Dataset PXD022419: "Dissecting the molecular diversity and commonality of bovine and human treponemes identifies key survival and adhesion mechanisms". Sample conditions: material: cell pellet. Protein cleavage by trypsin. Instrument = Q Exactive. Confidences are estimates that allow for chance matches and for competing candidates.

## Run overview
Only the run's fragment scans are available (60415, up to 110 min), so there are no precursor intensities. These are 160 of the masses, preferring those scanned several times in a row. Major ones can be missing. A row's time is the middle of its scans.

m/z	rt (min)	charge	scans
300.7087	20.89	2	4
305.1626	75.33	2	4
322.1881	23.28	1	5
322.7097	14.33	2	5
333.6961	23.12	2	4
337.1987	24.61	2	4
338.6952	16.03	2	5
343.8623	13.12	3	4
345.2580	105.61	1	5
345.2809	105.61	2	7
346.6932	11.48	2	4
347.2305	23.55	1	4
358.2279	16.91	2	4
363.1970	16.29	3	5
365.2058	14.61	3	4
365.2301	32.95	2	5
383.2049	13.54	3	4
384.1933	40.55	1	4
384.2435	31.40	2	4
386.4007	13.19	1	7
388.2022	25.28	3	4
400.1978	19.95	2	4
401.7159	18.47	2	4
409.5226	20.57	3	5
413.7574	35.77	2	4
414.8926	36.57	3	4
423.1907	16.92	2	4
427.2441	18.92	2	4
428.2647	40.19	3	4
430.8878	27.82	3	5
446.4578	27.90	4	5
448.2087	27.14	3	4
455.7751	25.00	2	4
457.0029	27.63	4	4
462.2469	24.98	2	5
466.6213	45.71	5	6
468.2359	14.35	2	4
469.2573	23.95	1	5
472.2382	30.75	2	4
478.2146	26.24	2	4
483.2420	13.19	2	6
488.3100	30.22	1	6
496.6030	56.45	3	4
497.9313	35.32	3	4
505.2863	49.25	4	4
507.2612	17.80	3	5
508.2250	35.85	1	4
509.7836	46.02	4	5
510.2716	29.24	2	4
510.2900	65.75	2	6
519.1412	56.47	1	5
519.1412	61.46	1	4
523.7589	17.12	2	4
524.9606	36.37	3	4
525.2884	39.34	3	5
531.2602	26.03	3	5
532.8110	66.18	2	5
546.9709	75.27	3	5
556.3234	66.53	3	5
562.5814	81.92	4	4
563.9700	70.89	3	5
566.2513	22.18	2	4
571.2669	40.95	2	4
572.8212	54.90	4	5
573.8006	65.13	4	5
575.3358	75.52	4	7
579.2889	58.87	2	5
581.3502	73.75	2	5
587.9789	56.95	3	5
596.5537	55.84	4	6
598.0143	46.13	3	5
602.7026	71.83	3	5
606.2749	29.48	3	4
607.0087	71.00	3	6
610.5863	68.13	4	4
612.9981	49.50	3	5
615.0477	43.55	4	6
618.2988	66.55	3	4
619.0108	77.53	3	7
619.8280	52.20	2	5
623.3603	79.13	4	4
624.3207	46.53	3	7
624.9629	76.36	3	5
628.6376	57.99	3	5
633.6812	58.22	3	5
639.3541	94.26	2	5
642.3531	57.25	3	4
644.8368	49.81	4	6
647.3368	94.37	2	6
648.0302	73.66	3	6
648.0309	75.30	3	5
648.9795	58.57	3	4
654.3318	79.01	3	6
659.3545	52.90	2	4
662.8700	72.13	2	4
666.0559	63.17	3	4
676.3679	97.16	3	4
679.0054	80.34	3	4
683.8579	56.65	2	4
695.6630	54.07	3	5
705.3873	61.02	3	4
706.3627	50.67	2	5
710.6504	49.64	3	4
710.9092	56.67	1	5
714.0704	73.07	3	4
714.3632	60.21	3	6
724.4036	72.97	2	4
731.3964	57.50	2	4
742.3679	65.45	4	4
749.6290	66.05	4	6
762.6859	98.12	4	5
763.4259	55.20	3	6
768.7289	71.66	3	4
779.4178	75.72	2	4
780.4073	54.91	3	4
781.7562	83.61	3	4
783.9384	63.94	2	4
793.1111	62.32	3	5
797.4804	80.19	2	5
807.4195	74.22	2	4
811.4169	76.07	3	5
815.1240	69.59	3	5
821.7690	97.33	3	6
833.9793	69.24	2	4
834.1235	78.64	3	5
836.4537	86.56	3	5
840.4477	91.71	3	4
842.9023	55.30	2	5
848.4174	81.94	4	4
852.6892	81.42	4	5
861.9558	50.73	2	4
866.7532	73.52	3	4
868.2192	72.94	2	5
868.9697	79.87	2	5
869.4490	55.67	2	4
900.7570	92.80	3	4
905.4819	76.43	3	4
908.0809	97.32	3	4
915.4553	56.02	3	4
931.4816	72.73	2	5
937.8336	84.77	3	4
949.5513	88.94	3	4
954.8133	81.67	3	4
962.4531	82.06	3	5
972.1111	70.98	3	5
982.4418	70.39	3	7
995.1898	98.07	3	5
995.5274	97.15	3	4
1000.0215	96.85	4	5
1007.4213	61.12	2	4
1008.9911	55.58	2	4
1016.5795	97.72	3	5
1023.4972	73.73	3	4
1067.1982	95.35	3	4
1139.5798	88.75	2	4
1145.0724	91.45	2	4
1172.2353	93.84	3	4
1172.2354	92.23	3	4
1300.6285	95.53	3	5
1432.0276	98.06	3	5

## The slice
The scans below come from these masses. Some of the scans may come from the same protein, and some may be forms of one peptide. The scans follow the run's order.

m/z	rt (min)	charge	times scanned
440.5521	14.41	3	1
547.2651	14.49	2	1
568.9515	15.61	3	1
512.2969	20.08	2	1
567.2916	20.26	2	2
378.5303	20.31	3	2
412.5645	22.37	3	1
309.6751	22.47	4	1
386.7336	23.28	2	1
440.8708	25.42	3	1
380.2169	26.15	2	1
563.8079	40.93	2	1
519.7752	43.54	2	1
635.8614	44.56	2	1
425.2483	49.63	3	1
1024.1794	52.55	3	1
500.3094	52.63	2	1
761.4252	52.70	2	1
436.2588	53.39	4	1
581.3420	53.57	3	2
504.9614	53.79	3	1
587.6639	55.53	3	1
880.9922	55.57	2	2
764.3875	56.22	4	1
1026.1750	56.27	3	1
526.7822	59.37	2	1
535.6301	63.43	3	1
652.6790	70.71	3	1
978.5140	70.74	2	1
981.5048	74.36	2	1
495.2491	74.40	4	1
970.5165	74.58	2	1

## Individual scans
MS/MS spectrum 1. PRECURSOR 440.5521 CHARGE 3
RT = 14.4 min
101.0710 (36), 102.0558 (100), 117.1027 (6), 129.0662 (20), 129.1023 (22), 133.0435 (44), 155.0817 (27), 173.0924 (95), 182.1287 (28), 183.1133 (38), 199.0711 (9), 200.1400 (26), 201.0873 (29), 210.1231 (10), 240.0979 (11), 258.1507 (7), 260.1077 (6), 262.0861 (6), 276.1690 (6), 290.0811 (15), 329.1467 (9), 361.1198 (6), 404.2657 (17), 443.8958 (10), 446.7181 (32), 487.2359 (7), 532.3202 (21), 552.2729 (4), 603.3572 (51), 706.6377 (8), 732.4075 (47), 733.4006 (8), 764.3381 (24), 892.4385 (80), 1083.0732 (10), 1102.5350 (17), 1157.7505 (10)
Plausible peptides: {"AEQVC(cam)EAQTRK": 0.99}
From: Triosephosphate isomerase (tpiA, A0A0B7GU76, Treponema phagedenis)
Peak annotations: immonium Q at 101.07; immonium E at 102.06; y1-H2O at 129.10; immonium C(cam) at 133.04; a2 at 173.09; b2 at 201.09; y4-NH3^2 at 258.15; int. VC(cam) at 260.11; int. C(cam)E-CO at 262.09; int. C(cam)E at 290.08; b3 at 329.15; int. C(cam)EA at 361.12; y3 at 404.27; y7^2 at 446.72; y4 at 532.32; y5 at 603.36; y6 at 732.41; y7 at 892.44; y9-NH3 at 1102.54

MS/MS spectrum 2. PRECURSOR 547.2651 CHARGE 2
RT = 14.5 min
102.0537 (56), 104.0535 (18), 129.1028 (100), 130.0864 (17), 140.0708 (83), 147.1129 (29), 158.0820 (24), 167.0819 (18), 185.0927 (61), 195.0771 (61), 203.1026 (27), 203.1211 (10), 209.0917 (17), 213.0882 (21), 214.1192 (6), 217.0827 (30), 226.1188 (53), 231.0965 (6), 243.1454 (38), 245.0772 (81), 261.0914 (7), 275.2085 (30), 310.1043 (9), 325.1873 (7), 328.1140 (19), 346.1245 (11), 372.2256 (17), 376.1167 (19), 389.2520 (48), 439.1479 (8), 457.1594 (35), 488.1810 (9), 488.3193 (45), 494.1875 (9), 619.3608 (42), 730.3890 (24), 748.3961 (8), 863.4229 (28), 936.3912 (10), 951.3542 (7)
Plausible peptides: {"ETDEMVNKK": 0.99}
From: Triosephosphate isomerase (tpiA, A0A0B7GU76, Treponema phagedenis)
Peak annotations: a1 at 102.05; immonium M at 104.05; y1-H2O at 129.10; y1-NH3 at 130.09; y1 at 147.11; a2 at 203.10; b2-H2O at 213.09; int. VN at 214.12; int. TD at 217.08; b2 at 231.10; int. NK at 243.15; int. DE at 245.08; int. EM at 261.09; y2 at 275.21; b3-H2O at 328.11; b3 at 346.12; y3-NH3 at 372.23; int. DEM at 376.12; y3 at 389.25; b4-H2O at 457.16; y4 at 488.32; y5 at 619.36; y6-H2O at 730.39; y6 at 748.40; y7 at 863.42

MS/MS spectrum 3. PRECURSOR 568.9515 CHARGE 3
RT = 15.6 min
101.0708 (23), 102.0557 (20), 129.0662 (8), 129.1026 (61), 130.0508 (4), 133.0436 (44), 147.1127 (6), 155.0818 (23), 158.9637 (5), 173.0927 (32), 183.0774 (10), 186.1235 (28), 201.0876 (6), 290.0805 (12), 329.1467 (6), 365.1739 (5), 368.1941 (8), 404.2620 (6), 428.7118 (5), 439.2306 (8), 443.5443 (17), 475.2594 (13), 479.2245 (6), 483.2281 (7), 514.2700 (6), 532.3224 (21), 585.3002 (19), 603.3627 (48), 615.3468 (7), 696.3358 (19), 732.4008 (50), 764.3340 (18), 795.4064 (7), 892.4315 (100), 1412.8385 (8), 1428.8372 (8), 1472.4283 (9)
Compared with scan 1, the neutral mass is about 385.20 Da heavier. The peaks in common include that scan's y3, y4, y5, y6 and y7.
Plausible peptides: {"EAGKAEQVC(cam)EAQTRK": 0.99}
From: Triosephosphate isomerase (tpiA, A0A0B7GU76, Treponema phagedenis)
Peak annotations: immonium Q at 101.07; a1 at 102.06; int. AG at 129.07; y1-H2O at 129.10; immonium C(cam) at 133.04; y1 at 147.11; a2 at 173.09; b2-H2O at 183.08; int. GK at 186.12; b2 at 201.09; int. C(cam)E at 290.08; int. AEQ at 329.15; b4-H2O at 368.19; y3 at 404.26; b5-H2O at 439.23; y4 at 532.32; y5 at 603.36; b7-H2O at 696.34; y6 at 732.40; b8-H2O at 795.41; y7 at 892.43

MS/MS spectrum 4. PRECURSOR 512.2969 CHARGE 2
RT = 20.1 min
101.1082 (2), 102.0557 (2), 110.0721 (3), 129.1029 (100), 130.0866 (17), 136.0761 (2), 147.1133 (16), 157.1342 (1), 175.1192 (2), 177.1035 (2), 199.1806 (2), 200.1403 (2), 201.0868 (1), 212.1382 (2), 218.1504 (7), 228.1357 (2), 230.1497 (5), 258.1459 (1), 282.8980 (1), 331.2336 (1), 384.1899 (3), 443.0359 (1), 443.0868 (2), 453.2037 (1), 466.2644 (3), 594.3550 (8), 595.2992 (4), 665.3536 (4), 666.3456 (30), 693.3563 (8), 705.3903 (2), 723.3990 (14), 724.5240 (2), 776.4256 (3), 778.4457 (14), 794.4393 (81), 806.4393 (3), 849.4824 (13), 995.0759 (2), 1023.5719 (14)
Plausible peptides: {"TKAEAVALAK, carrying a sodium ion in place of a proton (+21.982 Da) at an undetermined site": 0.90}
From: Triosephosphate isomerase (tpiA, A0A0B7GU76, Treponema phagedenis)
Peak annotations: immonium K at 101.11; y1-H2O at 129.10; y1-NH3 at 130.09; y1 at 147.11; y2-H2O at 200.14; b2-H2O at 212.14; y2 at 218.15; b2 at 230.15; y3 at 331.23; b7 at 693.36; y7-H2O at 705.39; y7 at 723.40; y8-H2O at 776.43; a8 at 778.45; y8 at 794.44; b8 at 806.44

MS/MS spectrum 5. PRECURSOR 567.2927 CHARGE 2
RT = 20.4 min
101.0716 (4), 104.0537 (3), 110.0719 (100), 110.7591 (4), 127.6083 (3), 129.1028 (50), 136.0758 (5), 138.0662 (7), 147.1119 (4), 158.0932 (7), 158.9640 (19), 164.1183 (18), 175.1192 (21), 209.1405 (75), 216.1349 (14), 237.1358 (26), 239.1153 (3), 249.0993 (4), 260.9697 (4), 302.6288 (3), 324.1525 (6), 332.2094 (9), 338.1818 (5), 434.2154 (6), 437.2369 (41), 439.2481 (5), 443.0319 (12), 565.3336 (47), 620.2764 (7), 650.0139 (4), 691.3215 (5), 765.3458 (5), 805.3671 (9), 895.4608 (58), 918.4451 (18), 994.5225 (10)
Plausible peptides: {"SKLNAAMENR": 0.90}
From: ATPase, AAA family (TPHV1_10103, A0A0B7GTY6, Treponema phagedenis)
Peak annotations: immonium M at 104.05; y1-NH3 at 158.09; y1 at 175.12; b2 at 216.13; y5 at 620.28; y6 at 691.32; y7 at 805.37; y8 at 918.45

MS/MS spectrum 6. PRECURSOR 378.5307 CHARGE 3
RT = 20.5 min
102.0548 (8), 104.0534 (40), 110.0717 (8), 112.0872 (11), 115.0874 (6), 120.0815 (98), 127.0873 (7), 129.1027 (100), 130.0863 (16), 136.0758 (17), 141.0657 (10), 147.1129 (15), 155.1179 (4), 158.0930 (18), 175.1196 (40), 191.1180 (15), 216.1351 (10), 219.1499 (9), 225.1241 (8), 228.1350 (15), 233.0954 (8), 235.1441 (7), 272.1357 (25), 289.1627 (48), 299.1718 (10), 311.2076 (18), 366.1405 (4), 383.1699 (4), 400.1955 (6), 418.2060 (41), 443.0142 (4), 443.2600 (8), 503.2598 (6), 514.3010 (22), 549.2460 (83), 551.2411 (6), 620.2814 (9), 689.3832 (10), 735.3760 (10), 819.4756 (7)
The same neutral mass as scan 5, in a different charge state and at about the same time. Recurring here: that scan's b2, y1 and y5.
Plausible peptides: {"SKLNAAMENR": 0.98}
From: ATPase, AAA family (TPHV1_10103, A0A0B7GTY6, Treponema phagedenis)
Peak annotations: immonium E at 102.05; immonium M at 104.05; immonium R-NH3 at 112.09; y1-NH3 at 158.09; y1 at 175.12; b2 at 216.14; int. LN at 228.14; y2-NH3 at 272.14; y2 at 289.16; int. LNA at 299.17; b3-H2O at 311.21; y3-H2O at 400.20; y3 at 418.21; b4 at 443.26; b5 at 514.30; y4 at 549.25; y5 at 620.28

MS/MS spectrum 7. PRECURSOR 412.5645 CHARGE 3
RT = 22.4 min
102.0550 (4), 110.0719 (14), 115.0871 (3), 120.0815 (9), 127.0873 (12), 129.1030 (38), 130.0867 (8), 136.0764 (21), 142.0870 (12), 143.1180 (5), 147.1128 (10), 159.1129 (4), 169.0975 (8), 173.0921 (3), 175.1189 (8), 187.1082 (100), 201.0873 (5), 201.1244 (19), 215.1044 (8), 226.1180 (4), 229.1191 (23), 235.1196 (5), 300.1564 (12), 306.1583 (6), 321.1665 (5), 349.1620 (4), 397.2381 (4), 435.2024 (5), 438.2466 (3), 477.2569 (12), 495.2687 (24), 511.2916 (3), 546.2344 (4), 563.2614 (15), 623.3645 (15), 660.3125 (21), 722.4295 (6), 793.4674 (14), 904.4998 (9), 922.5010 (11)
Plausible peptides: {"DVVEAVKGGPHK": 0.99}
From: Triosephosphate isomerase (tpiA, A0A0B7GU76, Treponema phagedenis)
Peak annotations: immonium E at 102.06; immonium H at 110.07; y1-H2O at 129.10; y1-NH3 at 130.09; y1 at 147.11; int. EA-CO at 173.09; a2 at 187.11; int. EA at 201.09; int. VE-CO at 201.12; b2 at 215.10; int. VE at 229.12; int. PH at 235.12; int. VEA at 300.16; int. GGPH at 349.16; y8^2 at 397.24; y4 at 438.25; y5 at 495.27; y10^2 at 511.29; y6 at 623.36; y7 at 722.43; y8 at 793.47; y9-H2O at 904.50; y9 at 922.50

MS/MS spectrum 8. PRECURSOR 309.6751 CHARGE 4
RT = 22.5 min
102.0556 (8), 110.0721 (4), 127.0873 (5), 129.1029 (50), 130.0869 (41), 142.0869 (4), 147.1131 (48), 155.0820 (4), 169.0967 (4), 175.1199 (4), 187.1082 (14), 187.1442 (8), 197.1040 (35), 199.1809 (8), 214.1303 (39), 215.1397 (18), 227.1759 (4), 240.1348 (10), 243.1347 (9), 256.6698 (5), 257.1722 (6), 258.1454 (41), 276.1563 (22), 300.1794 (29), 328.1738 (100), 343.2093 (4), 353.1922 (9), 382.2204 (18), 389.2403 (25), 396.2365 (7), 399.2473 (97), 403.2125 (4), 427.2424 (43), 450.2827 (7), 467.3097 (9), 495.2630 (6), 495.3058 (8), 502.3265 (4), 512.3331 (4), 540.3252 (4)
Plausible peptides: {"DVVEAVKGGPHK": 0.60}
From: Triosephosphate isomerase (tpiA, A0A0B7GU76, Treponema phagedenis), if the peptide is right
Peak annotations: immonium E at 102.06; immonium H at 110.07; y1-H2O at 129.10; y1-NH3 at 130.09; y1 at 147.11; a2 at 187.11; y5 at 495.26
Another precursor seems to contribute: GRNVLLEK, 3+, precursor 310.19. Ions: b2 at 214.13; y2 at 276.16; b3 at 328.17; y3 at 389.24; b4 at 427.24; y4 at 502.33; b5 at 540.33

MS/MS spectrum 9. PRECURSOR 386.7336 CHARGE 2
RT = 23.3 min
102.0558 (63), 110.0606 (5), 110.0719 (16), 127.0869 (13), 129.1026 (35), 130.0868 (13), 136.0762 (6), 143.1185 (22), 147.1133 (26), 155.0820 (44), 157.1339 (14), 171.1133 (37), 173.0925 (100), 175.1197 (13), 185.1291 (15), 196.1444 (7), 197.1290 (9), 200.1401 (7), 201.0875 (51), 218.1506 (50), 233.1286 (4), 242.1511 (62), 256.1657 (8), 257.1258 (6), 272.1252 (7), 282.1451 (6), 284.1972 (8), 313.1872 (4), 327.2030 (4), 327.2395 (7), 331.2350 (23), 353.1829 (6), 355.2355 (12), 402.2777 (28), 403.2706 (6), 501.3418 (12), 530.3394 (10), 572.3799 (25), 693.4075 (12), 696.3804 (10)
Against scan 4, this peptide measures about 251.13 Da lighter. Shared peaks include that scan's y1, y2 and y3.
Plausible peptides: {"AEAVALAK": 0.99}
From: Triosephosphate isomerase (tpiA, A0A0B7GU76, Treponema phagedenis)
Peak annotations: immonium E at 102.06; y1-H2O at 129.10; y1-NH3 at 130.09; int. AV-CO at 143.12; y1 at 147.11; int. AL-CO at 157.13; int. AV at 171.11; a2 at 173.09; int. AL at 185.13; y2-H2O at 200.14; b2 at 201.09; y2 at 218.15; int. AVA at 242.15; int. ALA at 256.17; b3 at 272.13; int. VAL at 284.20; y3 at 331.24; b4-H2O at 353.18; int. AVAL at 355.24; y5 at 501.34; y6 at 572.38

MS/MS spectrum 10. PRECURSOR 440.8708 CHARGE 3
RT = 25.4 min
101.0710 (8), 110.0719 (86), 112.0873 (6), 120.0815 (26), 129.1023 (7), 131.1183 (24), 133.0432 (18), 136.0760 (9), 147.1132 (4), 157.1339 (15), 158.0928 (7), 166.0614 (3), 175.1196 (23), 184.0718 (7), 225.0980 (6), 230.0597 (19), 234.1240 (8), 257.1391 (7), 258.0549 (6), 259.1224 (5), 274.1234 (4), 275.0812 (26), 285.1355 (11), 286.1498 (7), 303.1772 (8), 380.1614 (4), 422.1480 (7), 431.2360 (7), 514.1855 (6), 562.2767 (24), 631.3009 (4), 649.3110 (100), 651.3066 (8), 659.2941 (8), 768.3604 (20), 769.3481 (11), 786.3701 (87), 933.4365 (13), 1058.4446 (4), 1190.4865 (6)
Plausible peptides: {"LC(cam)NFHSMQQR": 0.99}
From: ATPase, AAA family (TPHV1_10103, A0A0B7GTY6, Treponema phagedenis)
Peak annotations: immonium Q at 101.07; immonium H at 110.07; immonium R-NH3 at 112.09; immonium F at 120.08; immonium C(cam) at 133.04; y1-NH3 at 158.09; y1 at 175.12; int. HS at 225.10; int. FH-CO at 257.14; b2 at 274.12; int. C(cam)N at 275.08; int. FH at 285.14; y2-NH3 at 286.15; y2 at 303.18; b6^2 at 380.16; int. C(cam)NF at 422.15; y3 at 431.24; y4 at 562.28; y5-H2O at 631.30; y5 at 649.31; y6-H2O at 768.36; y6-NH3 at 769.35; y6 at 786.37; y7 at 933.44; y9-NH3 at 1190.49

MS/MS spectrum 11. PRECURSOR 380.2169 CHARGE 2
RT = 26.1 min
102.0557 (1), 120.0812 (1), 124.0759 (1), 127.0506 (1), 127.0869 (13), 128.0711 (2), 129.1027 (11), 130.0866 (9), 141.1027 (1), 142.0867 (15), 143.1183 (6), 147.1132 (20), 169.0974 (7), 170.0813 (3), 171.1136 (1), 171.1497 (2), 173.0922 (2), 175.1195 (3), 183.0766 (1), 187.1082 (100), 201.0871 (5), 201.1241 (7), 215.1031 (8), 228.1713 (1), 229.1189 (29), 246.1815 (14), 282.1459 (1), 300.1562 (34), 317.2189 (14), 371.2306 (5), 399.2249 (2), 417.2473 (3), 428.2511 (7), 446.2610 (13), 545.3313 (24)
Compared with scan 7, the neutral mass is about 476.25 Da lighter. Recurring here: scan 7's b2 and y1. Shifted by that mass: that scan's y7 to 246.18 (y2 here), y8 to 317.22 (y3 here).
Plausible peptides: {"DVVEAVK": 0.99}
From: Triosephosphate isomerase (tpiA, A0A0B7GU76, Treponema phagedenis)
Peak annotations: immonium E at 102.06; y1-H2O at 129.10; y1-NH3 at 130.09; int. AV-CO at 143.12; y1 at 147.11; int. AV at 171.11; int. EA-CO at 173.09; int. EA-H2O at 183.08; a2 at 187.11; int. EA at 201.09; int. VE-CO at 201.12; b2 at 215.10; y2-H2O at 228.17; int. VE at 229.12; y2 at 246.18; int. VEA-H2O at 282.15; int. VEA at 300.16; y3 at 317.22; int. VVEA at 399.22; y4-H2O at 428.25; y4 at 446.26; y5 at 545.33

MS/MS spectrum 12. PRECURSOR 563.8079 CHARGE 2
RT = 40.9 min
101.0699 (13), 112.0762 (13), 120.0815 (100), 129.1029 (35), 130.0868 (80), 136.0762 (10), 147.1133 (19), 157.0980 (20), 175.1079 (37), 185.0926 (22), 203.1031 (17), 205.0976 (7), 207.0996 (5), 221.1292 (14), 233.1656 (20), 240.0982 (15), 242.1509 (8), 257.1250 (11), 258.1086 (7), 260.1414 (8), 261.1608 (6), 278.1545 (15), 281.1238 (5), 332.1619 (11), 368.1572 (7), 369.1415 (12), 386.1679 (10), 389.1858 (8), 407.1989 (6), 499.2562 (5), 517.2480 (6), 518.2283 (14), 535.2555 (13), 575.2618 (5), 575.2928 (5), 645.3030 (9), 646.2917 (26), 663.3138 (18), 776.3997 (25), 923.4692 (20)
Plausible peptides: {"KYFIAGNWK": 0.90}
From: Triosephosphate isomerase (tpiA, A0A0B7GU76, Treponema phagedenis)
Peak annotations: immonium F at 120.08; y1-H2O at 129.10; y1-NH3 at 130.09; immonium Y at 136.08; y1 at 147.11; int. IAG at 242.15; y5 at 575.29; b7-H2O at 776.40
Another precursor seems to contribute: TTFLQQEMK, 2+, precursor 563.29. Ions: b2 at 203.10; y2 at 278.15; y3 at 407.20; y4 at 535.26; y5 at 663.31; y7 at 923.47

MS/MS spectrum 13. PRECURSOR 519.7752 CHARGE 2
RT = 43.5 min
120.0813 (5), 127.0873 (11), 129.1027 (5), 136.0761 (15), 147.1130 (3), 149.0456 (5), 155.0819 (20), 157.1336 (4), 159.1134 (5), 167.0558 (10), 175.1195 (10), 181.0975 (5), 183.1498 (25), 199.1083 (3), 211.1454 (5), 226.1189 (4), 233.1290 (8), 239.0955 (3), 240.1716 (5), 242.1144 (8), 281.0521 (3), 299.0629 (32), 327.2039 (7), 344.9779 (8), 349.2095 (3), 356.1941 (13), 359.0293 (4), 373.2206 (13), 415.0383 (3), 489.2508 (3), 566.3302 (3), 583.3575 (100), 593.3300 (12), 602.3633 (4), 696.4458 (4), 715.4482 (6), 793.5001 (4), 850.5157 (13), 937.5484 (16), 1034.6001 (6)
Plausible peptides: {"YC(cam)LVTLNR": 0.90}
From: ATPase, AAA family (TPHV1_10103, A0A0B7GTY6, Treponema phagedenis)
Peak annotations: immonium Y at 136.08; y1 at 175.12; y5 at 602.36; y6 at 715.45
Another precursor seems to contribute: VSGPIPLPTR, 2+, precursor 518.81. Ions: y3 at 373.22; y5 at 583.36; y8 at 850.52; y9 at 937.55

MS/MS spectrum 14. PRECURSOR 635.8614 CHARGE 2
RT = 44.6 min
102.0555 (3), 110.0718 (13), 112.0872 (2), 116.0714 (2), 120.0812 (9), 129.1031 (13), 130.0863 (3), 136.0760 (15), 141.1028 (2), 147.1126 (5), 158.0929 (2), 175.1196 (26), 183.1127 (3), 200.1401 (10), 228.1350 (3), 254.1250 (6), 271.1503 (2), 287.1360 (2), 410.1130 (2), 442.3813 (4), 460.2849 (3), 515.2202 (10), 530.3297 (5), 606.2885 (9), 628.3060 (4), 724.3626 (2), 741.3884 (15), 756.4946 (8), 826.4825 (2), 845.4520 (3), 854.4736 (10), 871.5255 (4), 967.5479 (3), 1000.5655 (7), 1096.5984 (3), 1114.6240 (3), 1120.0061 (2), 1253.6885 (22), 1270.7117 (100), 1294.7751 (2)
Plausible peptides: {"NREDLLILER": 0.99}
From: ATPase, AAA family (TPHV1_10103, A0A0B7GTY6, Treponema phagedenis)
Peak annotations: immonium E at 102.06; immonium R-NH3 at 112.09; y1-NH3 at 158.09; y1 at 175.12; b2-NH3 at 254.13; b2 at 271.15; y2-NH3 at 287.14; b4 at 515.22; y4 at 530.33; b5 at 628.31; b6-NH3 at 724.36; b6 at 741.39; y6 at 756.49; a7 at 826.48; b7 at 854.47; y7 at 871.53; b8 at 967.55; y8 at 1000.57; b9 at 1096.60; prec at 1270.71

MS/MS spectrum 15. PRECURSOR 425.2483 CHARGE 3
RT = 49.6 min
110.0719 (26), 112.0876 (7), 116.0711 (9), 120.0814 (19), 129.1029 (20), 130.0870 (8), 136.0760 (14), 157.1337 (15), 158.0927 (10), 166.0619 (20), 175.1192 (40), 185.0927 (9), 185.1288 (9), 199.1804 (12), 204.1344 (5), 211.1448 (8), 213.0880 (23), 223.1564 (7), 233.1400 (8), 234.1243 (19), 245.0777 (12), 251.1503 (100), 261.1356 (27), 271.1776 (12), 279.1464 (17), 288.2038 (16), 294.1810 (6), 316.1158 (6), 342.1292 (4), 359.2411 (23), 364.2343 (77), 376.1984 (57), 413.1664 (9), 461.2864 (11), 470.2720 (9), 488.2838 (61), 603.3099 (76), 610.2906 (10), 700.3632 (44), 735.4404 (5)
Plausible peptides: {"IHIPLPDEAIR": 0.99}
From: ATPase, AAA family (TPHV1_10103, A0A0B7GTY6, Treponema phagedenis)
Peak annotations: immonium H at 110.07; immonium R-NH3 at 112.09; int. AI-CO at 157.13; y1-NH3 at 158.09; y1 at 175.12; int. PD-CO at 185.09; int. AI at 185.13; int. IP at 211.14; int. PD at 213.09; a2 at 223.16; b2-H2O at 233.14; int. DE at 245.08; b2 at 251.15; y2-NH3 at 271.18; y2 at 288.20; int. DEA at 316.12; int. PDE at 342.13; y3 at 359.24; b3 at 364.23; int. PDEA at 413.17; b4 at 461.29; y4-H2O at 470.27; y4 at 488.28; y5 at 603.31; y6 at 700.36

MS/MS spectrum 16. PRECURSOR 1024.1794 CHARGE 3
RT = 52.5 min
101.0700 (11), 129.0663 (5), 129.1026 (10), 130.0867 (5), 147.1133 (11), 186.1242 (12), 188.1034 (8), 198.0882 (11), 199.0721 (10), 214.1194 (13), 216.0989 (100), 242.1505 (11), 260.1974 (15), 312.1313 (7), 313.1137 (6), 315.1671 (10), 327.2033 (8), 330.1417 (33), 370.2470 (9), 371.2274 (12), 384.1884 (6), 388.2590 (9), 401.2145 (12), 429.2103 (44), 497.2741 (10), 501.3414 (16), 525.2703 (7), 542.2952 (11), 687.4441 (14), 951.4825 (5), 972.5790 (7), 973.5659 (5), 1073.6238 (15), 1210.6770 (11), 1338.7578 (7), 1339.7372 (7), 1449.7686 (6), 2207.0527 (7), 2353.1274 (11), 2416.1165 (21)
Plausible peptides: {"NTNVLLGAQNM(ox)STDEQGAHTGEVSVLQLK": 0.99}
From: Triosephosphate isomerase (tpiA, A0A0B7GU76, Treponema phagedenis)
Peak annotations: immonium Q at 101.07; int. GA at 129.07; y1-H2O at 129.10; y1-NH3 at 130.09; y1 at 147.11; int. NV-CO at 186.12; a2 at 188.10; b2-H2O at 198.09; b2-NH3 at 199.07; int. NV at 214.12; b2 at 216.10; int. LQ at 242.15; y2 at 260.20; b3-H2O at 312.13; b3-NH3 at 313.11; int. TNV at 315.17; int. NVL at 327.20; b3 at 330.14; y3-H2O at 370.25; y3-NH3 at 371.23; y3 at 388.26; a4 at 401.21; b4 at 429.21; y4 at 501.34; b5-NH3 at 525.27; b5 at 542.30; y6 at 687.44; y9 at 972.58; y10 at 1073.62; y11 at 1210.68; y14-NH3 at 1449.77

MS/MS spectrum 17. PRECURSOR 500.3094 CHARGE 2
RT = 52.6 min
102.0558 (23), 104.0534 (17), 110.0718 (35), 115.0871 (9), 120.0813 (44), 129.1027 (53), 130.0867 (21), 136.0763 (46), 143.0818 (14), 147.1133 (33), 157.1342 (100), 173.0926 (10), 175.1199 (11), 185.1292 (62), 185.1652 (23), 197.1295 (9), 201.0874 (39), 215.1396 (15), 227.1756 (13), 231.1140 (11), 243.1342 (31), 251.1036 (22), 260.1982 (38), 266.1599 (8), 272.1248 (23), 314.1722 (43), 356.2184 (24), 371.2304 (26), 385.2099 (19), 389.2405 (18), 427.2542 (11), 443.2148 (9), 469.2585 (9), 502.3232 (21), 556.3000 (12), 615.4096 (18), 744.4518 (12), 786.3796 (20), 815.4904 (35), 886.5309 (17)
Plausible peptides: {"LAAEILELK": 0.99}
From: ATPase, AAA family (TPHV1_10103, A0A0B7GTY6, Treponema phagedenis)
Peak annotations: immonium E at 102.06; int. AA-CO at 115.09; y1-H2O at 129.10; y1-NH3 at 130.09; int. AA at 143.08; y1 at 147.11; a2 at 157.13; int. AE-CO at 173.09; b2 at 185.13; int. AE at 201.09; int. EI-CO at 215.14; int. IL at 227.18; int. EI at 243.13; y2 at 260.20; int. AAE at 272.12; int. AEI at 314.17; int. EIL at 356.22; y3-H2O at 371.23; b4 at 385.21; y3 at 389.24; int. AEIL at 427.25; y4 at 502.32; y5 at 615.41; y6 at 744.45; y7 at 815.49; y8 at 886.53

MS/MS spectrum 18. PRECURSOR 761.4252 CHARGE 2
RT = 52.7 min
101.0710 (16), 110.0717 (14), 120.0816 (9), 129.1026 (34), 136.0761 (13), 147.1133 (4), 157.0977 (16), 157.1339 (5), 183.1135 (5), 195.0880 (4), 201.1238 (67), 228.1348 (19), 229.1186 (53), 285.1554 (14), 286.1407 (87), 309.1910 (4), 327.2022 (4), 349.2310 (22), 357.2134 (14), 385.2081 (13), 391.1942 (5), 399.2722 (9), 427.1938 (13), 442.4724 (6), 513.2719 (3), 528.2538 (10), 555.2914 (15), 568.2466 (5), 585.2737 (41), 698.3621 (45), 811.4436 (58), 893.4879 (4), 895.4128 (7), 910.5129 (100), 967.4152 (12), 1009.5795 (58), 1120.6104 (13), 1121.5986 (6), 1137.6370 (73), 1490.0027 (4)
Plausible peptides: {"DLGVQVVILGHSER": 0.99}
From: Triosephosphate isomerase (tpiA, A0A0B7GU76, Treponema phagedenis)
Peak annotations: immonium Q at 101.07; immonium H at 110.07; int. GV-CO at 129.10; int. GV at 157.10; int. GH at 195.09; a2 at 201.12; int. VQ at 228.13; b2 at 229.12; int. GVQ at 285.16; b3 at 286.14; int. VQV at 327.20; a4 at 357.21; b4 at 385.21; y3 at 391.19; b5 at 513.27; y4 at 528.25; y5-NH3 at 568.25; y5 at 585.27; y6 at 698.36; y7 at 811.44; y8-NH3 at 893.49; y8 at 910.51; y9 at 1009.58; y10-NH3 at 1120.61; y10 at 1137.64

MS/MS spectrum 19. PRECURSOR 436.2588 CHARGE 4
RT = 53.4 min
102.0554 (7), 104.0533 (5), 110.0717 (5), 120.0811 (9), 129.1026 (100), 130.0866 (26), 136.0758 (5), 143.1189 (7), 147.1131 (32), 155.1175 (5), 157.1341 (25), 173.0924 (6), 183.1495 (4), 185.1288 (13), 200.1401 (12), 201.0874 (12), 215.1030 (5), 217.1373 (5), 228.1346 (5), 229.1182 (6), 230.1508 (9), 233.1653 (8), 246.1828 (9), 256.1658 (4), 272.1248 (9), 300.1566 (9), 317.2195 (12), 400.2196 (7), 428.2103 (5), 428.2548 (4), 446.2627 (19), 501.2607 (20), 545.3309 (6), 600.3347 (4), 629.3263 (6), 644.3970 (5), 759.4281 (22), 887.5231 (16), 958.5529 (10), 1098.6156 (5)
Against scan 11, this peptide measures about 982.59 Da heavier. Shared peaks include scan 11's y1, y2, y3, y4 and y5.
Plausible peptides: {"TKAEAVALAKDVVEAVK": 0.99}
From: Triosephosphate isomerase (tpiA, A0A0B7GU76, Treponema phagedenis)
Peak annotations: immonium E at 102.06; y1-H2O at 129.10; y1-NH3 at 130.09; y1 at 147.11; int. AL-CO at 157.13; int. AE-CO at 173.09; int. AL at 185.13; int. KA at 200.14; int. AE at 201.09; int. DV at 215.10; int. VE at 229.12; b2 at 230.15; y2 at 246.18; int. ALA at 256.17; int. AEA at 272.12; int. EAV at 300.16; y3 at 317.22; int. KAEA at 400.22; b9^2 at 428.25; y4 at 446.26; b5 at 501.26; y5 at 545.33; b6 at 600.33; y6 at 644.40; y7 at 759.43; y8 at 887.52; y9 at 958.55; b11 at 1098.62

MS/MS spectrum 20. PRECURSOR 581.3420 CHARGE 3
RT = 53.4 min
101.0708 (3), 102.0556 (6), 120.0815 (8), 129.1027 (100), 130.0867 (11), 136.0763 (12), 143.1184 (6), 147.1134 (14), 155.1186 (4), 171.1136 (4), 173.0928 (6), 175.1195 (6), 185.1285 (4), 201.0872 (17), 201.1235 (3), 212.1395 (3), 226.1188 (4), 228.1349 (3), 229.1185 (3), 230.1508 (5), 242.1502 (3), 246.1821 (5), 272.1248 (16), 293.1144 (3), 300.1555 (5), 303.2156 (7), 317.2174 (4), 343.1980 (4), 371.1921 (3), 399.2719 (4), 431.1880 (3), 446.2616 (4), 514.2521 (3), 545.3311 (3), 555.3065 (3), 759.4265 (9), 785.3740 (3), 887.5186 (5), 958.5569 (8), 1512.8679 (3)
Same neutral mass as scan 19, at another charge and at about the same time. Shared peaks include that scan's y1, y2, y3, y4, y5, y7, y8 and y9.
Plausible peptides: {"TKAEAVALAKDVVEAVK": 0.99}
From: Triosephosphate isomerase (tpiA, A0A0B7GU76, Treponema phagedenis)
Peak annotations: immonium E at 102.06; y1-H2O at 129.10; y1-NH3 at 130.09; y1 at 147.11; b2-H2O at 212.14; b2 at 230.15; int. AVA at 242.15; y2 at 246.18; int. AEA at 272.12; int. EAV at 300.16; y3 at 317.22; int. KDV at 343.20; int. AEAV at 371.19; y4 at 446.26; y5 at 545.33; y7 at 759.43; y8 at 887.52; y9 at 958.56; y15 at 1512.87

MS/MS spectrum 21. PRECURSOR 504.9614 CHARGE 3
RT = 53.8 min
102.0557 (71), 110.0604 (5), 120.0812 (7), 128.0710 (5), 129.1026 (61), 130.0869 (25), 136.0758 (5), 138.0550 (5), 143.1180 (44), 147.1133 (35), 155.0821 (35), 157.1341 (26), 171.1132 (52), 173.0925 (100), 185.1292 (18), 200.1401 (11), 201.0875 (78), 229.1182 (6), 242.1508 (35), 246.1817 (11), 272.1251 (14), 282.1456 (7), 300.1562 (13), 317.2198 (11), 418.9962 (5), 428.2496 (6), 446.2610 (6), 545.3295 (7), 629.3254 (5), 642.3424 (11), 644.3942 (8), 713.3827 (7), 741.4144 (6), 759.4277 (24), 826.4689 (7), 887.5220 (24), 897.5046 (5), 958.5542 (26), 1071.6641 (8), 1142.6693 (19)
Relative to scan 20, this peptide measures about 229.14 Da lighter. The peaks in common include scan 20's y1, y2, y3, y4, y5, y7, y8 and y9.
Plausible peptides: {"AEAVALAKDVVEAVK": 0.99}
From: Triosephosphate isomerase (tpiA, A0A0B7GU76, Treponema phagedenis)
Peak annotations: immonium E at 102.06; y1-H2O at 129.10; y1-NH3 at 130.09; int. AV-CO at 143.12; y1 at 147.11; int. AL-CO at 157.13; int. AV at 171.11; a2 at 173.09; int. AL at 185.13; int. AK at 200.14; b2 at 201.09; int. VE at 229.12; int. AVA at 242.15; y2 at 246.18; b3 at 272.13; int. EAV-H2O at 282.15; int. EAV at 300.16; y3 at 317.22; y4-H2O at 428.25; y4 at 446.26; y5 at 545.33; y6 at 644.39; y7-H2O at 741.41; y7 at 759.43; y8 at 887.52; y9 at 958.55; y11 at 1142.67

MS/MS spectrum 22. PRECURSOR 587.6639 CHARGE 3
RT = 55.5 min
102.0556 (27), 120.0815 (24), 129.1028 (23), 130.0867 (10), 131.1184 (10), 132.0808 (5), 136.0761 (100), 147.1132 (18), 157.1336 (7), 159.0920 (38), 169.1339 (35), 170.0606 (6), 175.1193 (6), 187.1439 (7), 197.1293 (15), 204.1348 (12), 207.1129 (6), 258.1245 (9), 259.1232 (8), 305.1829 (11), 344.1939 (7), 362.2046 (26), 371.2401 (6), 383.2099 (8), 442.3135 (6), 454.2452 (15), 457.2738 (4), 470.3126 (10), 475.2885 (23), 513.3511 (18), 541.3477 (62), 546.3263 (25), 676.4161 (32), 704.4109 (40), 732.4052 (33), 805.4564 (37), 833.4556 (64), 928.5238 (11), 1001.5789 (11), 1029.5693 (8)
Plausible peptides: {"RVTIAYEPVWAIGTGK": 0.99}
From: Triosephosphate isomerase (tpiA, A0A0B7GU76, Treponema phagedenis)
Peak annotations: immonium E at 102.06; y1-H2O at 129.10; y1-NH3 at 130.09; immonium Y at 136.08; y1 at 147.11; immonium W at 159.09; int. PV-CO at 169.13; int. PV at 197.13; y2 at 204.13; int. WA at 258.12; y3 at 305.18; y4-H2O at 344.19; y4 at 362.20; int. PVW at 383.21; a4 at 442.31; int. PVWA at 454.25; y5-H2O at 457.27; b4 at 470.31; y5 at 475.29; a5 at 513.35; b5 at 541.35; y6 at 546.33; a6 at 676.42; b6 at 704.41; y7 at 732.41; a7 at 805.46; b7 at 833.46; y9 at 928.52; a9 at 1001.58; b9 at 1029.57

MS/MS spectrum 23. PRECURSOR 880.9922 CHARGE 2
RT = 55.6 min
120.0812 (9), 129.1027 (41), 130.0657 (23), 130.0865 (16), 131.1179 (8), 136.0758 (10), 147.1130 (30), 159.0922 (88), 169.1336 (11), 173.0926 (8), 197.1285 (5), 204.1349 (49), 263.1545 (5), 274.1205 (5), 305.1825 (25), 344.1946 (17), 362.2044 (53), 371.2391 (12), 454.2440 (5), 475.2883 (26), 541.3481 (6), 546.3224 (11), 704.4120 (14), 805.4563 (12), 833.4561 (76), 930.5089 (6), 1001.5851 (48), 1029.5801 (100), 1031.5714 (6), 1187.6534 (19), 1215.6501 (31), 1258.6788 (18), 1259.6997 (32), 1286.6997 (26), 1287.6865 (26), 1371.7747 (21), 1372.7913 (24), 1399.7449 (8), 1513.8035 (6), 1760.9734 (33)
The same neutral mass as scan 22, at another charge and at about the same time. The peaks in common include that scan's b7, b9, y1, y2, y3, y4, y5 and y6.
Plausible peptides: {"RVTIAYEPVWAIGTGK": 0.99}
From: Triosephosphate isomerase (tpiA, A0A0B7GU76, Treponema phagedenis)
Peak annotations: y1-H2O at 129.10; y1-NH3 at 130.09; immonium Y at 136.08; y1 at 147.11; immonium W at 159.09; int. PV-CO at 169.13; int. PV at 197.13; y2 at 204.13; y3 at 305.18; y4-H2O at 344.19; y4 at 362.20; int. PVWA at 454.24; y5 at 475.29; b5 at 541.35; y6 at 546.32; b6 at 704.41; a7 at 805.46; b7 at 833.46; b8 at 930.51; a9 at 1001.59; b9 at 1029.58; a10 at 1187.65; b10 at 1215.65; b11 at 1286.70; prec at 1760.97

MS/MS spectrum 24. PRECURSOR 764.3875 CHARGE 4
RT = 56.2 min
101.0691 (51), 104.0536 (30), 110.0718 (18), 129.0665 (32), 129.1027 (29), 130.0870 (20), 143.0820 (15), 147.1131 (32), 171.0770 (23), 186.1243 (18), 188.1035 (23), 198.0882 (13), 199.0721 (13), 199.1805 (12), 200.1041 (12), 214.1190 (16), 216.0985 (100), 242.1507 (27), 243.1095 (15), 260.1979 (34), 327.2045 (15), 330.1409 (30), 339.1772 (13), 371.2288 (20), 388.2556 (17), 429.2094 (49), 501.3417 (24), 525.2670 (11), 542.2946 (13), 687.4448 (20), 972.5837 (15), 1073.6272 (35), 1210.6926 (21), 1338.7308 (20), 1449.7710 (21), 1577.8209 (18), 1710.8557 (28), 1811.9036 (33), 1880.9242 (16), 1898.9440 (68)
Compared with scan 16, the neutral mass is about 16.00 Da lighter. Recurring here: scan 16's y1, y2, y3, y4, y6, y9, y10 and y11.
Plausible peptides: {"NTNVLLGAQNMSTDEQGAHTGEVSVLQLK": 0.99}
From: Triosephosphate isomerase (tpiA, A0A0B7GU76, Treponema phagedenis)
Peak annotations: immonium M at 104.05; immonium H at 110.07; int. GA at 129.07; y1-H2O at 129.10; y1-NH3 at 130.09; y1 at 147.11; int. NV-CO at 186.12; a2 at 188.10; b2-H2O at 198.09; b2-NH3 at 199.07; int. AQ at 200.10; int. NV at 214.12; b2 at 216.10; int. LQ at 242.15; int. QN at 243.11; y2 at 260.20; int. NVL at 327.20; b3 at 330.14; y3-NH3 at 371.23; y3 at 388.26; b4 at 429.21; y4 at 501.34; b5-NH3 at 525.27; b5 at 542.29; y6 at 687.44; y9 at 972.58; y10 at 1073.63; y11 at 1210.69; y13 at 1338.73; y14-NH3 at 1449.77; y15-H2O at 1577.82; y16 at 1710.86; y17 at 1811.90; y18-H2O at 1880.92; y18 at 1898.94

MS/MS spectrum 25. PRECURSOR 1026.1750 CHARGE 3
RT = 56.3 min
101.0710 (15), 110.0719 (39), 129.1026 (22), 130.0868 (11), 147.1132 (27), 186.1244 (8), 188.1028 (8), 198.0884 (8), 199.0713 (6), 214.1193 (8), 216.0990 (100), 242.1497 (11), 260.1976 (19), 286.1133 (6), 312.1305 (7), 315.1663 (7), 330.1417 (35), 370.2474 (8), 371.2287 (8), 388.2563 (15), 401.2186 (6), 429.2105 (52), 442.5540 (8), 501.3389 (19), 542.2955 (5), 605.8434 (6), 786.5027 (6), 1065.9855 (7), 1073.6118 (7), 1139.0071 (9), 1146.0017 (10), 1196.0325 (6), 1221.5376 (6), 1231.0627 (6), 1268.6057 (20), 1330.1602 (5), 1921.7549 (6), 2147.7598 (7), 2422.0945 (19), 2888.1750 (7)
Plausible peptides: {"NTNVLLGAQNMSTDEQGAHTGEVSVLQLK with a sodium ion in place of a proton (+21.982 Da) (unlocalised)": 0.40}
From: Triosephosphate isomerase (tpiA, A0A0B7GU76, Treponema phagedenis), if the peptide is right
Peak annotations: immonium Q at 101.07; immonium H at 110.07; y1-H2O at 129.10; y1-NH3 at 130.09; y1 at 147.11; int. NV-CO at 186.12; a2 at 188.10; b2-H2O at 198.09; b2-NH3 at 199.07; int. NV at 214.12; b2 at 216.10; int. LQ at 242.15; y2 at 260.20; b3-H2O at 312.13; int. TNV at 315.17; b3 at 330.14; y3-H2O at 370.25; y3-NH3 at 371.23; y3 at 388.26; b4 at 429.21; y4 at 501.34; b5 at 542.30; y11^2 at 605.84; y7 at 786.50; y10 at 1073.61; b22^2 at 1146.00

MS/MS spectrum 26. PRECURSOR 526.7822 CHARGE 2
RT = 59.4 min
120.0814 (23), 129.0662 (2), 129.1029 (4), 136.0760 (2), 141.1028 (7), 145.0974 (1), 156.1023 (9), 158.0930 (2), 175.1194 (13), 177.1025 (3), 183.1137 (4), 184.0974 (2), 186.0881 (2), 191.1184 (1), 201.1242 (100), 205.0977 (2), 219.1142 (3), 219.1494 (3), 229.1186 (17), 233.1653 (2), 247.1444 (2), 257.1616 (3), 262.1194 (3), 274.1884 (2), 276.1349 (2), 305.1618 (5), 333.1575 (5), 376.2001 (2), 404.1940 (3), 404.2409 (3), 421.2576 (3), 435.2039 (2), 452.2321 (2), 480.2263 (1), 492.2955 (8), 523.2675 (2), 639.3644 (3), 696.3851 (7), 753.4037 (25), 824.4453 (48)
Plausible peptides: {"DIAGGFAFVR": 0.99}
From: ATPase, AAA family (TPHV1_10103, A0A0B7GTY6, Treponema phagedenis)
Peak annotations: immonium F at 120.08; int. AG at 129.07; y1-NH3 at 158.09; y1 at 175.12; int. GF-CO at 177.10; int. AGG at 186.09; int. FA-CO at 191.12; a2 at 201.12; int. GF at 205.10; int. FA at 219.11; int. FV-CO at 219.15; b2 at 229.12; int. FV at 247.14; y2-NH3 at 257.16; int. GGF at 262.12; y2 at 274.19; int. GFA at 276.13; int. AGGF at 333.16; y3 at 421.26; y4 at 492.30; y5 at 639.36; y6 at 696.39; y7 at 753.40; y8 at 824.45

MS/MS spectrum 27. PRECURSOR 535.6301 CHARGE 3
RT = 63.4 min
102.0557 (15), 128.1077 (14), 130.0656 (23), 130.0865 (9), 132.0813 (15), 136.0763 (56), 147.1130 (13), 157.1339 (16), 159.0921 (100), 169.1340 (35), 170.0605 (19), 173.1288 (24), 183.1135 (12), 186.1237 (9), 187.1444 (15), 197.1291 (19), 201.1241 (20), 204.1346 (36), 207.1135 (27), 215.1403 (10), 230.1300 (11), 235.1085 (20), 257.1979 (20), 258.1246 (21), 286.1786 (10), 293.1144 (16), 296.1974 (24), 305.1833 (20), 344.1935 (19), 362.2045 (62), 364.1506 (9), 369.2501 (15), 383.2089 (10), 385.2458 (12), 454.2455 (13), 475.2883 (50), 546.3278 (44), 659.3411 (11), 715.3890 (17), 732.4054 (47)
Compared with scan 23, this peptide measures about 156.10 Da lighter. The peaks in common include scan 23's y1, y2, y3, y4, y5 and y6. Shifted by that mass: scan 23's b5 to 385.25 (b4 here).
Plausible peptides: {"VTIAYEPVWAIGTGK": 0.99}
From: Triosephosphate isomerase (tpiA, A0A0B7GU76, Treponema phagedenis)
Peak annotations: immonium E at 102.06; y1-NH3 at 130.09; immonium Y at 136.08; y1 at 147.11; immonium W at 159.09; int. PV-CO at 169.13; a2 at 173.13; b2-H2O at 183.11; y2-H2O at 186.12; int. TI-CO at 187.14; int. PV at 197.13; b2 at 201.12; y2 at 204.13; int. AY-CO at 207.11; int. TI at 215.14; int. WA-CO at 230.13; int. AY at 235.11; int. WA at 258.12; int. TIA at 286.18; int. YE at 293.11; b3-H2O at 296.20; y3 at 305.18; y4-H2O at 344.19; y4 at 362.20; int. AYE at 364.15; int. PVW at 383.21; b4 at 385.25; int. PVWA at 454.25; y5 at 475.29; y6 at 546.33; b6-H2O at 659.34; y7 at 732.41

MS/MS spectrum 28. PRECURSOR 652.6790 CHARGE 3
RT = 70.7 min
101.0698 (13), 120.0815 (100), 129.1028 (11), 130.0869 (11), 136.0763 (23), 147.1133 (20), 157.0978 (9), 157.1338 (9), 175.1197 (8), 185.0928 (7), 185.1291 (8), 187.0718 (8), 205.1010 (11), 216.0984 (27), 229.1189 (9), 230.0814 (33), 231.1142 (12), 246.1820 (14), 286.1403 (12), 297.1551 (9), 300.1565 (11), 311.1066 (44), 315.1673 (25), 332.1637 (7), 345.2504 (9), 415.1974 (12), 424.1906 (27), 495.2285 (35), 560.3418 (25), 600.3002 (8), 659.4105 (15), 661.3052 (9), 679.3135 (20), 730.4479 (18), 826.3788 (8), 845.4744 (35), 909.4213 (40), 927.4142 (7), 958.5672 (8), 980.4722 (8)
Plausible peptides: {"YM(ox)IAPSFTALDAVSQVVK": 0.99}
From: Triosephosphate isomerase (tpiA, A0A0B7GU76, Treponema phagedenis)
Peak annotations: immonium Q at 101.07; immonium F at 120.08; y1-H2O at 129.10; y1-NH3 at 130.09; immonium Y at 136.08; y1 at 147.11; int. PS-CO at 157.10; int. IA-CO at 157.13; int. PS at 185.09; int. IA at 185.13; int. DA at 187.07; int. SQ at 216.10; int. LD at 229.12; y2 at 246.18; int. DAV at 286.14; int. VSQ-H2O at 297.16; int. ALD at 300.16; b2 at 311.11; int. VSQ at 315.17; int. M(ox)IA at 332.16; y3 at 345.25; b3 at 424.19; b4 at 495.23; y5 at 560.34; y6 at 659.41; b6-H2O at 661.31; b6 at 679.31; y7 at 730.45; b7 at 826.38; y8 at 845.47; b8-H2O at 909.42; y9 at 958.57

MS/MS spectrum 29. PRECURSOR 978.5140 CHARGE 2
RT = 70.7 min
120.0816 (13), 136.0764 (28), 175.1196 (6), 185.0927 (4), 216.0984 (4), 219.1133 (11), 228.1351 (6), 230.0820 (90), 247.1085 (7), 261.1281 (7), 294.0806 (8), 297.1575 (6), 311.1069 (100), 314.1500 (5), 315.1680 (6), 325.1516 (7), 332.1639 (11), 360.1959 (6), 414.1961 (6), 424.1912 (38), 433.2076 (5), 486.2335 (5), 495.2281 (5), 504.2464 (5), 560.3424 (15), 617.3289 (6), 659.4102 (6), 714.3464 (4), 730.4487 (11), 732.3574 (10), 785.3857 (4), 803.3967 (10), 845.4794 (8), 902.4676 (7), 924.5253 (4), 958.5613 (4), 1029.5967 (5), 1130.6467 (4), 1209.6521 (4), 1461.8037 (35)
The same neutral mass as scan 28, in a different charge state and at about the same time. Recurring here: that scan's b2, b3, b4, y5, y6, y7, y8 and y9.
Plausible peptides: {"YM(ox)IAPSFTALDAVSQVVK": 0.99}
From: Triosephosphate isomerase (tpiA, A0A0B7GU76, Treponema phagedenis)
Peak annotations: immonium F at 120.08; immonium Y at 136.08; int. PS at 185.09; int. SQ at 216.10; int. QV at 228.14; b2-CH4SO at 247.11; int. M(ox)I at 261.13; int. VSQ-H2O at 297.16; b2 at 311.11; int. VSQ at 315.17; int. M(ox)IA at 332.16; b3-CH4SO at 360.20; b3 at 424.19; int. PSFT at 433.21; b4 at 495.23; int. PSFTA at 504.25; y5 at 560.34; int. PSFTAL at 617.33; y6 at 659.41; y7 at 730.45; y8 at 845.48; y9 at 958.56; y10 at 1029.60; y11 at 1130.65; y14 at 1461.80

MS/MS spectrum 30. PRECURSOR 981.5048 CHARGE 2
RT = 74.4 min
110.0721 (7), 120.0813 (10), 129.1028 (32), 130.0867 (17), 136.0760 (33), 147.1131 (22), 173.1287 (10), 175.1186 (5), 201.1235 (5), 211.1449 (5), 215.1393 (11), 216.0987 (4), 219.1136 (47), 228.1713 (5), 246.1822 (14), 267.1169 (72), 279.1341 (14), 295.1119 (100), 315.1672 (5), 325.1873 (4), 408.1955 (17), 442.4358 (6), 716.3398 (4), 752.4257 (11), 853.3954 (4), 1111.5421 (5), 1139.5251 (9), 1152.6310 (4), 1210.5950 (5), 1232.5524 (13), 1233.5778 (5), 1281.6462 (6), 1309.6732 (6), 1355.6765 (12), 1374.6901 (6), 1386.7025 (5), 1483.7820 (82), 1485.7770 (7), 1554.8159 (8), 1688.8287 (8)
Plausible peptides: unassigned

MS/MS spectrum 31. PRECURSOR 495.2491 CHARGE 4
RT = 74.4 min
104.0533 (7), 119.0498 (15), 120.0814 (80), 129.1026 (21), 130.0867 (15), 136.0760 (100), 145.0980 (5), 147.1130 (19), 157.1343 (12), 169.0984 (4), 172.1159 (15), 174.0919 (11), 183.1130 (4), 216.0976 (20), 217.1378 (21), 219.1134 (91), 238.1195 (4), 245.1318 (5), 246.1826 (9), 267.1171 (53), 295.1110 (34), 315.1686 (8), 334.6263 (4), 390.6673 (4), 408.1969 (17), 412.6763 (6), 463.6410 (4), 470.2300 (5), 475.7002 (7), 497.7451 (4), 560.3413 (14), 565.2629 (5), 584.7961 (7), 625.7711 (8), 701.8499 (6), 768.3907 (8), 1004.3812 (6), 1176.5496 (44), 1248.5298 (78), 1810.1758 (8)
Plausible peptides: {"YMIAPSFTALDAVSQVVK, carrying a calcium ion in place of two protons (+37.947 Da) at an undetermined site": 0.40}
From: Triosephosphate isomerase (tpiA, A0A0B7GU76, Treponema phagedenis), if the peptide is right
Peak annotations: immonium M at 104.05; immonium F at 120.08; y1-H2O at 129.10; y1-NH3 at 130.09; immonium Y at 136.08; y1 at 147.11; int. AP at 169.10; int. SQ at 216.10; int. MI-CO at 217.14; int. MI at 245.13; y2 at 246.18; a2 at 267.12; b2 at 295.11; int. VSQ at 315.17; b3 at 408.20; y5 at 560.34; y11^2 at 584.80; y13^2 at 701.85; b11 at 1248.53

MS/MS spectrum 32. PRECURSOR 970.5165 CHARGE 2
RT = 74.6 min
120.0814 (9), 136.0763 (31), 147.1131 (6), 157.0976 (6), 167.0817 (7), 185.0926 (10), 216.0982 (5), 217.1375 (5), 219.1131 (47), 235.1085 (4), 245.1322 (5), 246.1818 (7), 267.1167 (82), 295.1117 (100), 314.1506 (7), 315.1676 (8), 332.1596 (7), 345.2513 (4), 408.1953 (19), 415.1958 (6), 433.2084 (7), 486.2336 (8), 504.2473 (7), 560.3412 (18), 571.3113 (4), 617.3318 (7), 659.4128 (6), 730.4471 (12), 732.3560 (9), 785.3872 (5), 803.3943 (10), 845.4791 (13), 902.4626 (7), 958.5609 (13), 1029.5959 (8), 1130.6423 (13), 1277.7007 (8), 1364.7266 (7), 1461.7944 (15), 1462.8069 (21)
Relative to scan 29, this peptide measures about 16.00 Da lighter. Shared peaks include scan 29's y5, y6, y7, y8, y9, y10, y11 and y14. Moved by the same mass: that scan's b2 to 295.11, b3 to 408.20.
Plausible peptides: {"YMIAPSFTALDAVSQVVK": 0.99}
From: Triosephosphate isomerase (tpiA, A0A0B7GU76, Treponema phagedenis)
Peak annotations: immonium F at 120.08; immonium Y at 136.08; y1 at 147.11; int. PS-CO at 157.10; int. PS-H2O at 167.08; int. PS at 185.09; int. SQ at 216.10; int. MI-CO at 217.14; int. SF at 235.11; int. MI at 245.13; y2 at 246.18; a2 at 267.12; b2 at 295.11; int. PSF-H2O at 314.15; int. VSQ at 315.17; int. PSF at 332.16; y3 at 345.25; b3 at 408.20; int. PSFT at 433.21; int. PSFTA at 504.25; y5 at 560.34; int. PSFTAL at 617.33; y6 at 659.41; y7 at 730.45; y8 at 845.48; y9 at 958.56; y10 at 1029.60; y11 at 1130.64; y12 at 1277.70; y14 at 1461.79; y14 M+1 at 1462.81

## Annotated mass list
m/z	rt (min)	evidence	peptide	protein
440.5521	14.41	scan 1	AEQVC(cam)EAQTRK	tpiA
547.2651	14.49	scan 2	ETDEMVNKK	tpiA
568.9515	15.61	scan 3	EAGKAEQVC(cam)EAQTRK	tpiA
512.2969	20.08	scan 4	TKAEAVALAK + a sodium ion in place of a proton (+21.982 Da) (site open)	tpiA
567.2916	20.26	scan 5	SKLNAAMENR	ATPase, AAA family (A0A0B7GTY6)
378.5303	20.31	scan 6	SKLNAAMENR	ATPase, AAA family (A0A0B7GTY6)
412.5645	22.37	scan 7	DVVEAVKGGPHK	tpiA
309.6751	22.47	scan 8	DVVEAVKGGPHK (uncertain)	tpiA, if the peptide is right
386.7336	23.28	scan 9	AEAVALAK	tpiA
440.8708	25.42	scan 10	LC(cam)NFHSMQQR	ATPase, AAA family (A0A0B7GTY6)
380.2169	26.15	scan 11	DVVEAVK	tpiA
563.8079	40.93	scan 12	KYFIAGNWK	tpiA
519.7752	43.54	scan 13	YC(cam)LVTLNR	ATPase, AAA family (A0A0B7GTY6)
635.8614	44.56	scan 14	NREDLLILER	ATPase, AAA family (A0A0B7GTY6)
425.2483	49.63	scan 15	IHIPLPDEAIR	ATPase, AAA family (A0A0B7GTY6)
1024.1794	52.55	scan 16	NTNVLLGAQNM(ox)STDEQGAHTGEVSVLQLK	tpiA
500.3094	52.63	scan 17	LAAEILELK	ATPase, AAA family (A0A0B7GTY6)
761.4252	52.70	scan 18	DLGVQVVILGHSER	tpiA
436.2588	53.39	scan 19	TKAEAVALAKDVVEAVK	tpiA
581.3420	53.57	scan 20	TKAEAVALAKDVVEAVK	tpiA
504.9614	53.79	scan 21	AEAVALAKDVVEAVK	tpiA
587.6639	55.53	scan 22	RVTIAYEPVWAIGTGK	tpiA
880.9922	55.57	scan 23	RVTIAYEPVWAIGTGK	tpiA
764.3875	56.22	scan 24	NTNVLLGAQNMSTDEQGAHTGEVSVLQLK	tpiA
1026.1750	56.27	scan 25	NTNVLLGAQNMSTDEQGAHTGEVSVLQLK + a sodium ion in place of a proton (+21.982 Da) (site open) (only a guess)	tpiA, if the peptide is right
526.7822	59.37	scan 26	DIAGGFAFVR	ATPase, AAA family (A0A0B7GTY6)
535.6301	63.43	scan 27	VTIAYEPVWAIGTGK	tpiA
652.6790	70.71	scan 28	YM(ox)IAPSFTALDAVSQVVK	tpiA
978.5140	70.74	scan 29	YM(ox)IAPSFTALDAVSQVVK	tpiA
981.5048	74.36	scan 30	unlabelled	-
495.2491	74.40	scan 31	YMIAPSFTALDAVSQVVK, carrying a calcium ion in place of two protons (+37.947 Da) at an undetermined site (only a guess)	tpiA, if the peptide is right
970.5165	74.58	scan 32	YMIAPSFTALDAVSQVVK	tpiA

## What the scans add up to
- Scans 1, 2, 3, 4, 7, 9, 11, 12, 16, 18, 19, 20, 21, 22, 23, 24, 27, 28, 29 and 32: 15 peptides of Triosephosphate isomerase (tpiA, A0A0B7GU76, Treponema phagedenis). These scans cover residues 3-11, 15-97, 103-111, 134-148 and 160-175 of its 249 residues. Scans 8, 25 and 31 may belong here too.
- Scans 5, 6, 10, 13, 14, 15, 17 and 26: 7 peptides of ATPase, AAA family (TPHV1_10103, A0A0B7GTY6, Treponema phagedenis). These scans cover residues 51-60, 163-170, 207-217, 226-235, 370-379, 519-528 and 581-589 of its 595 residues.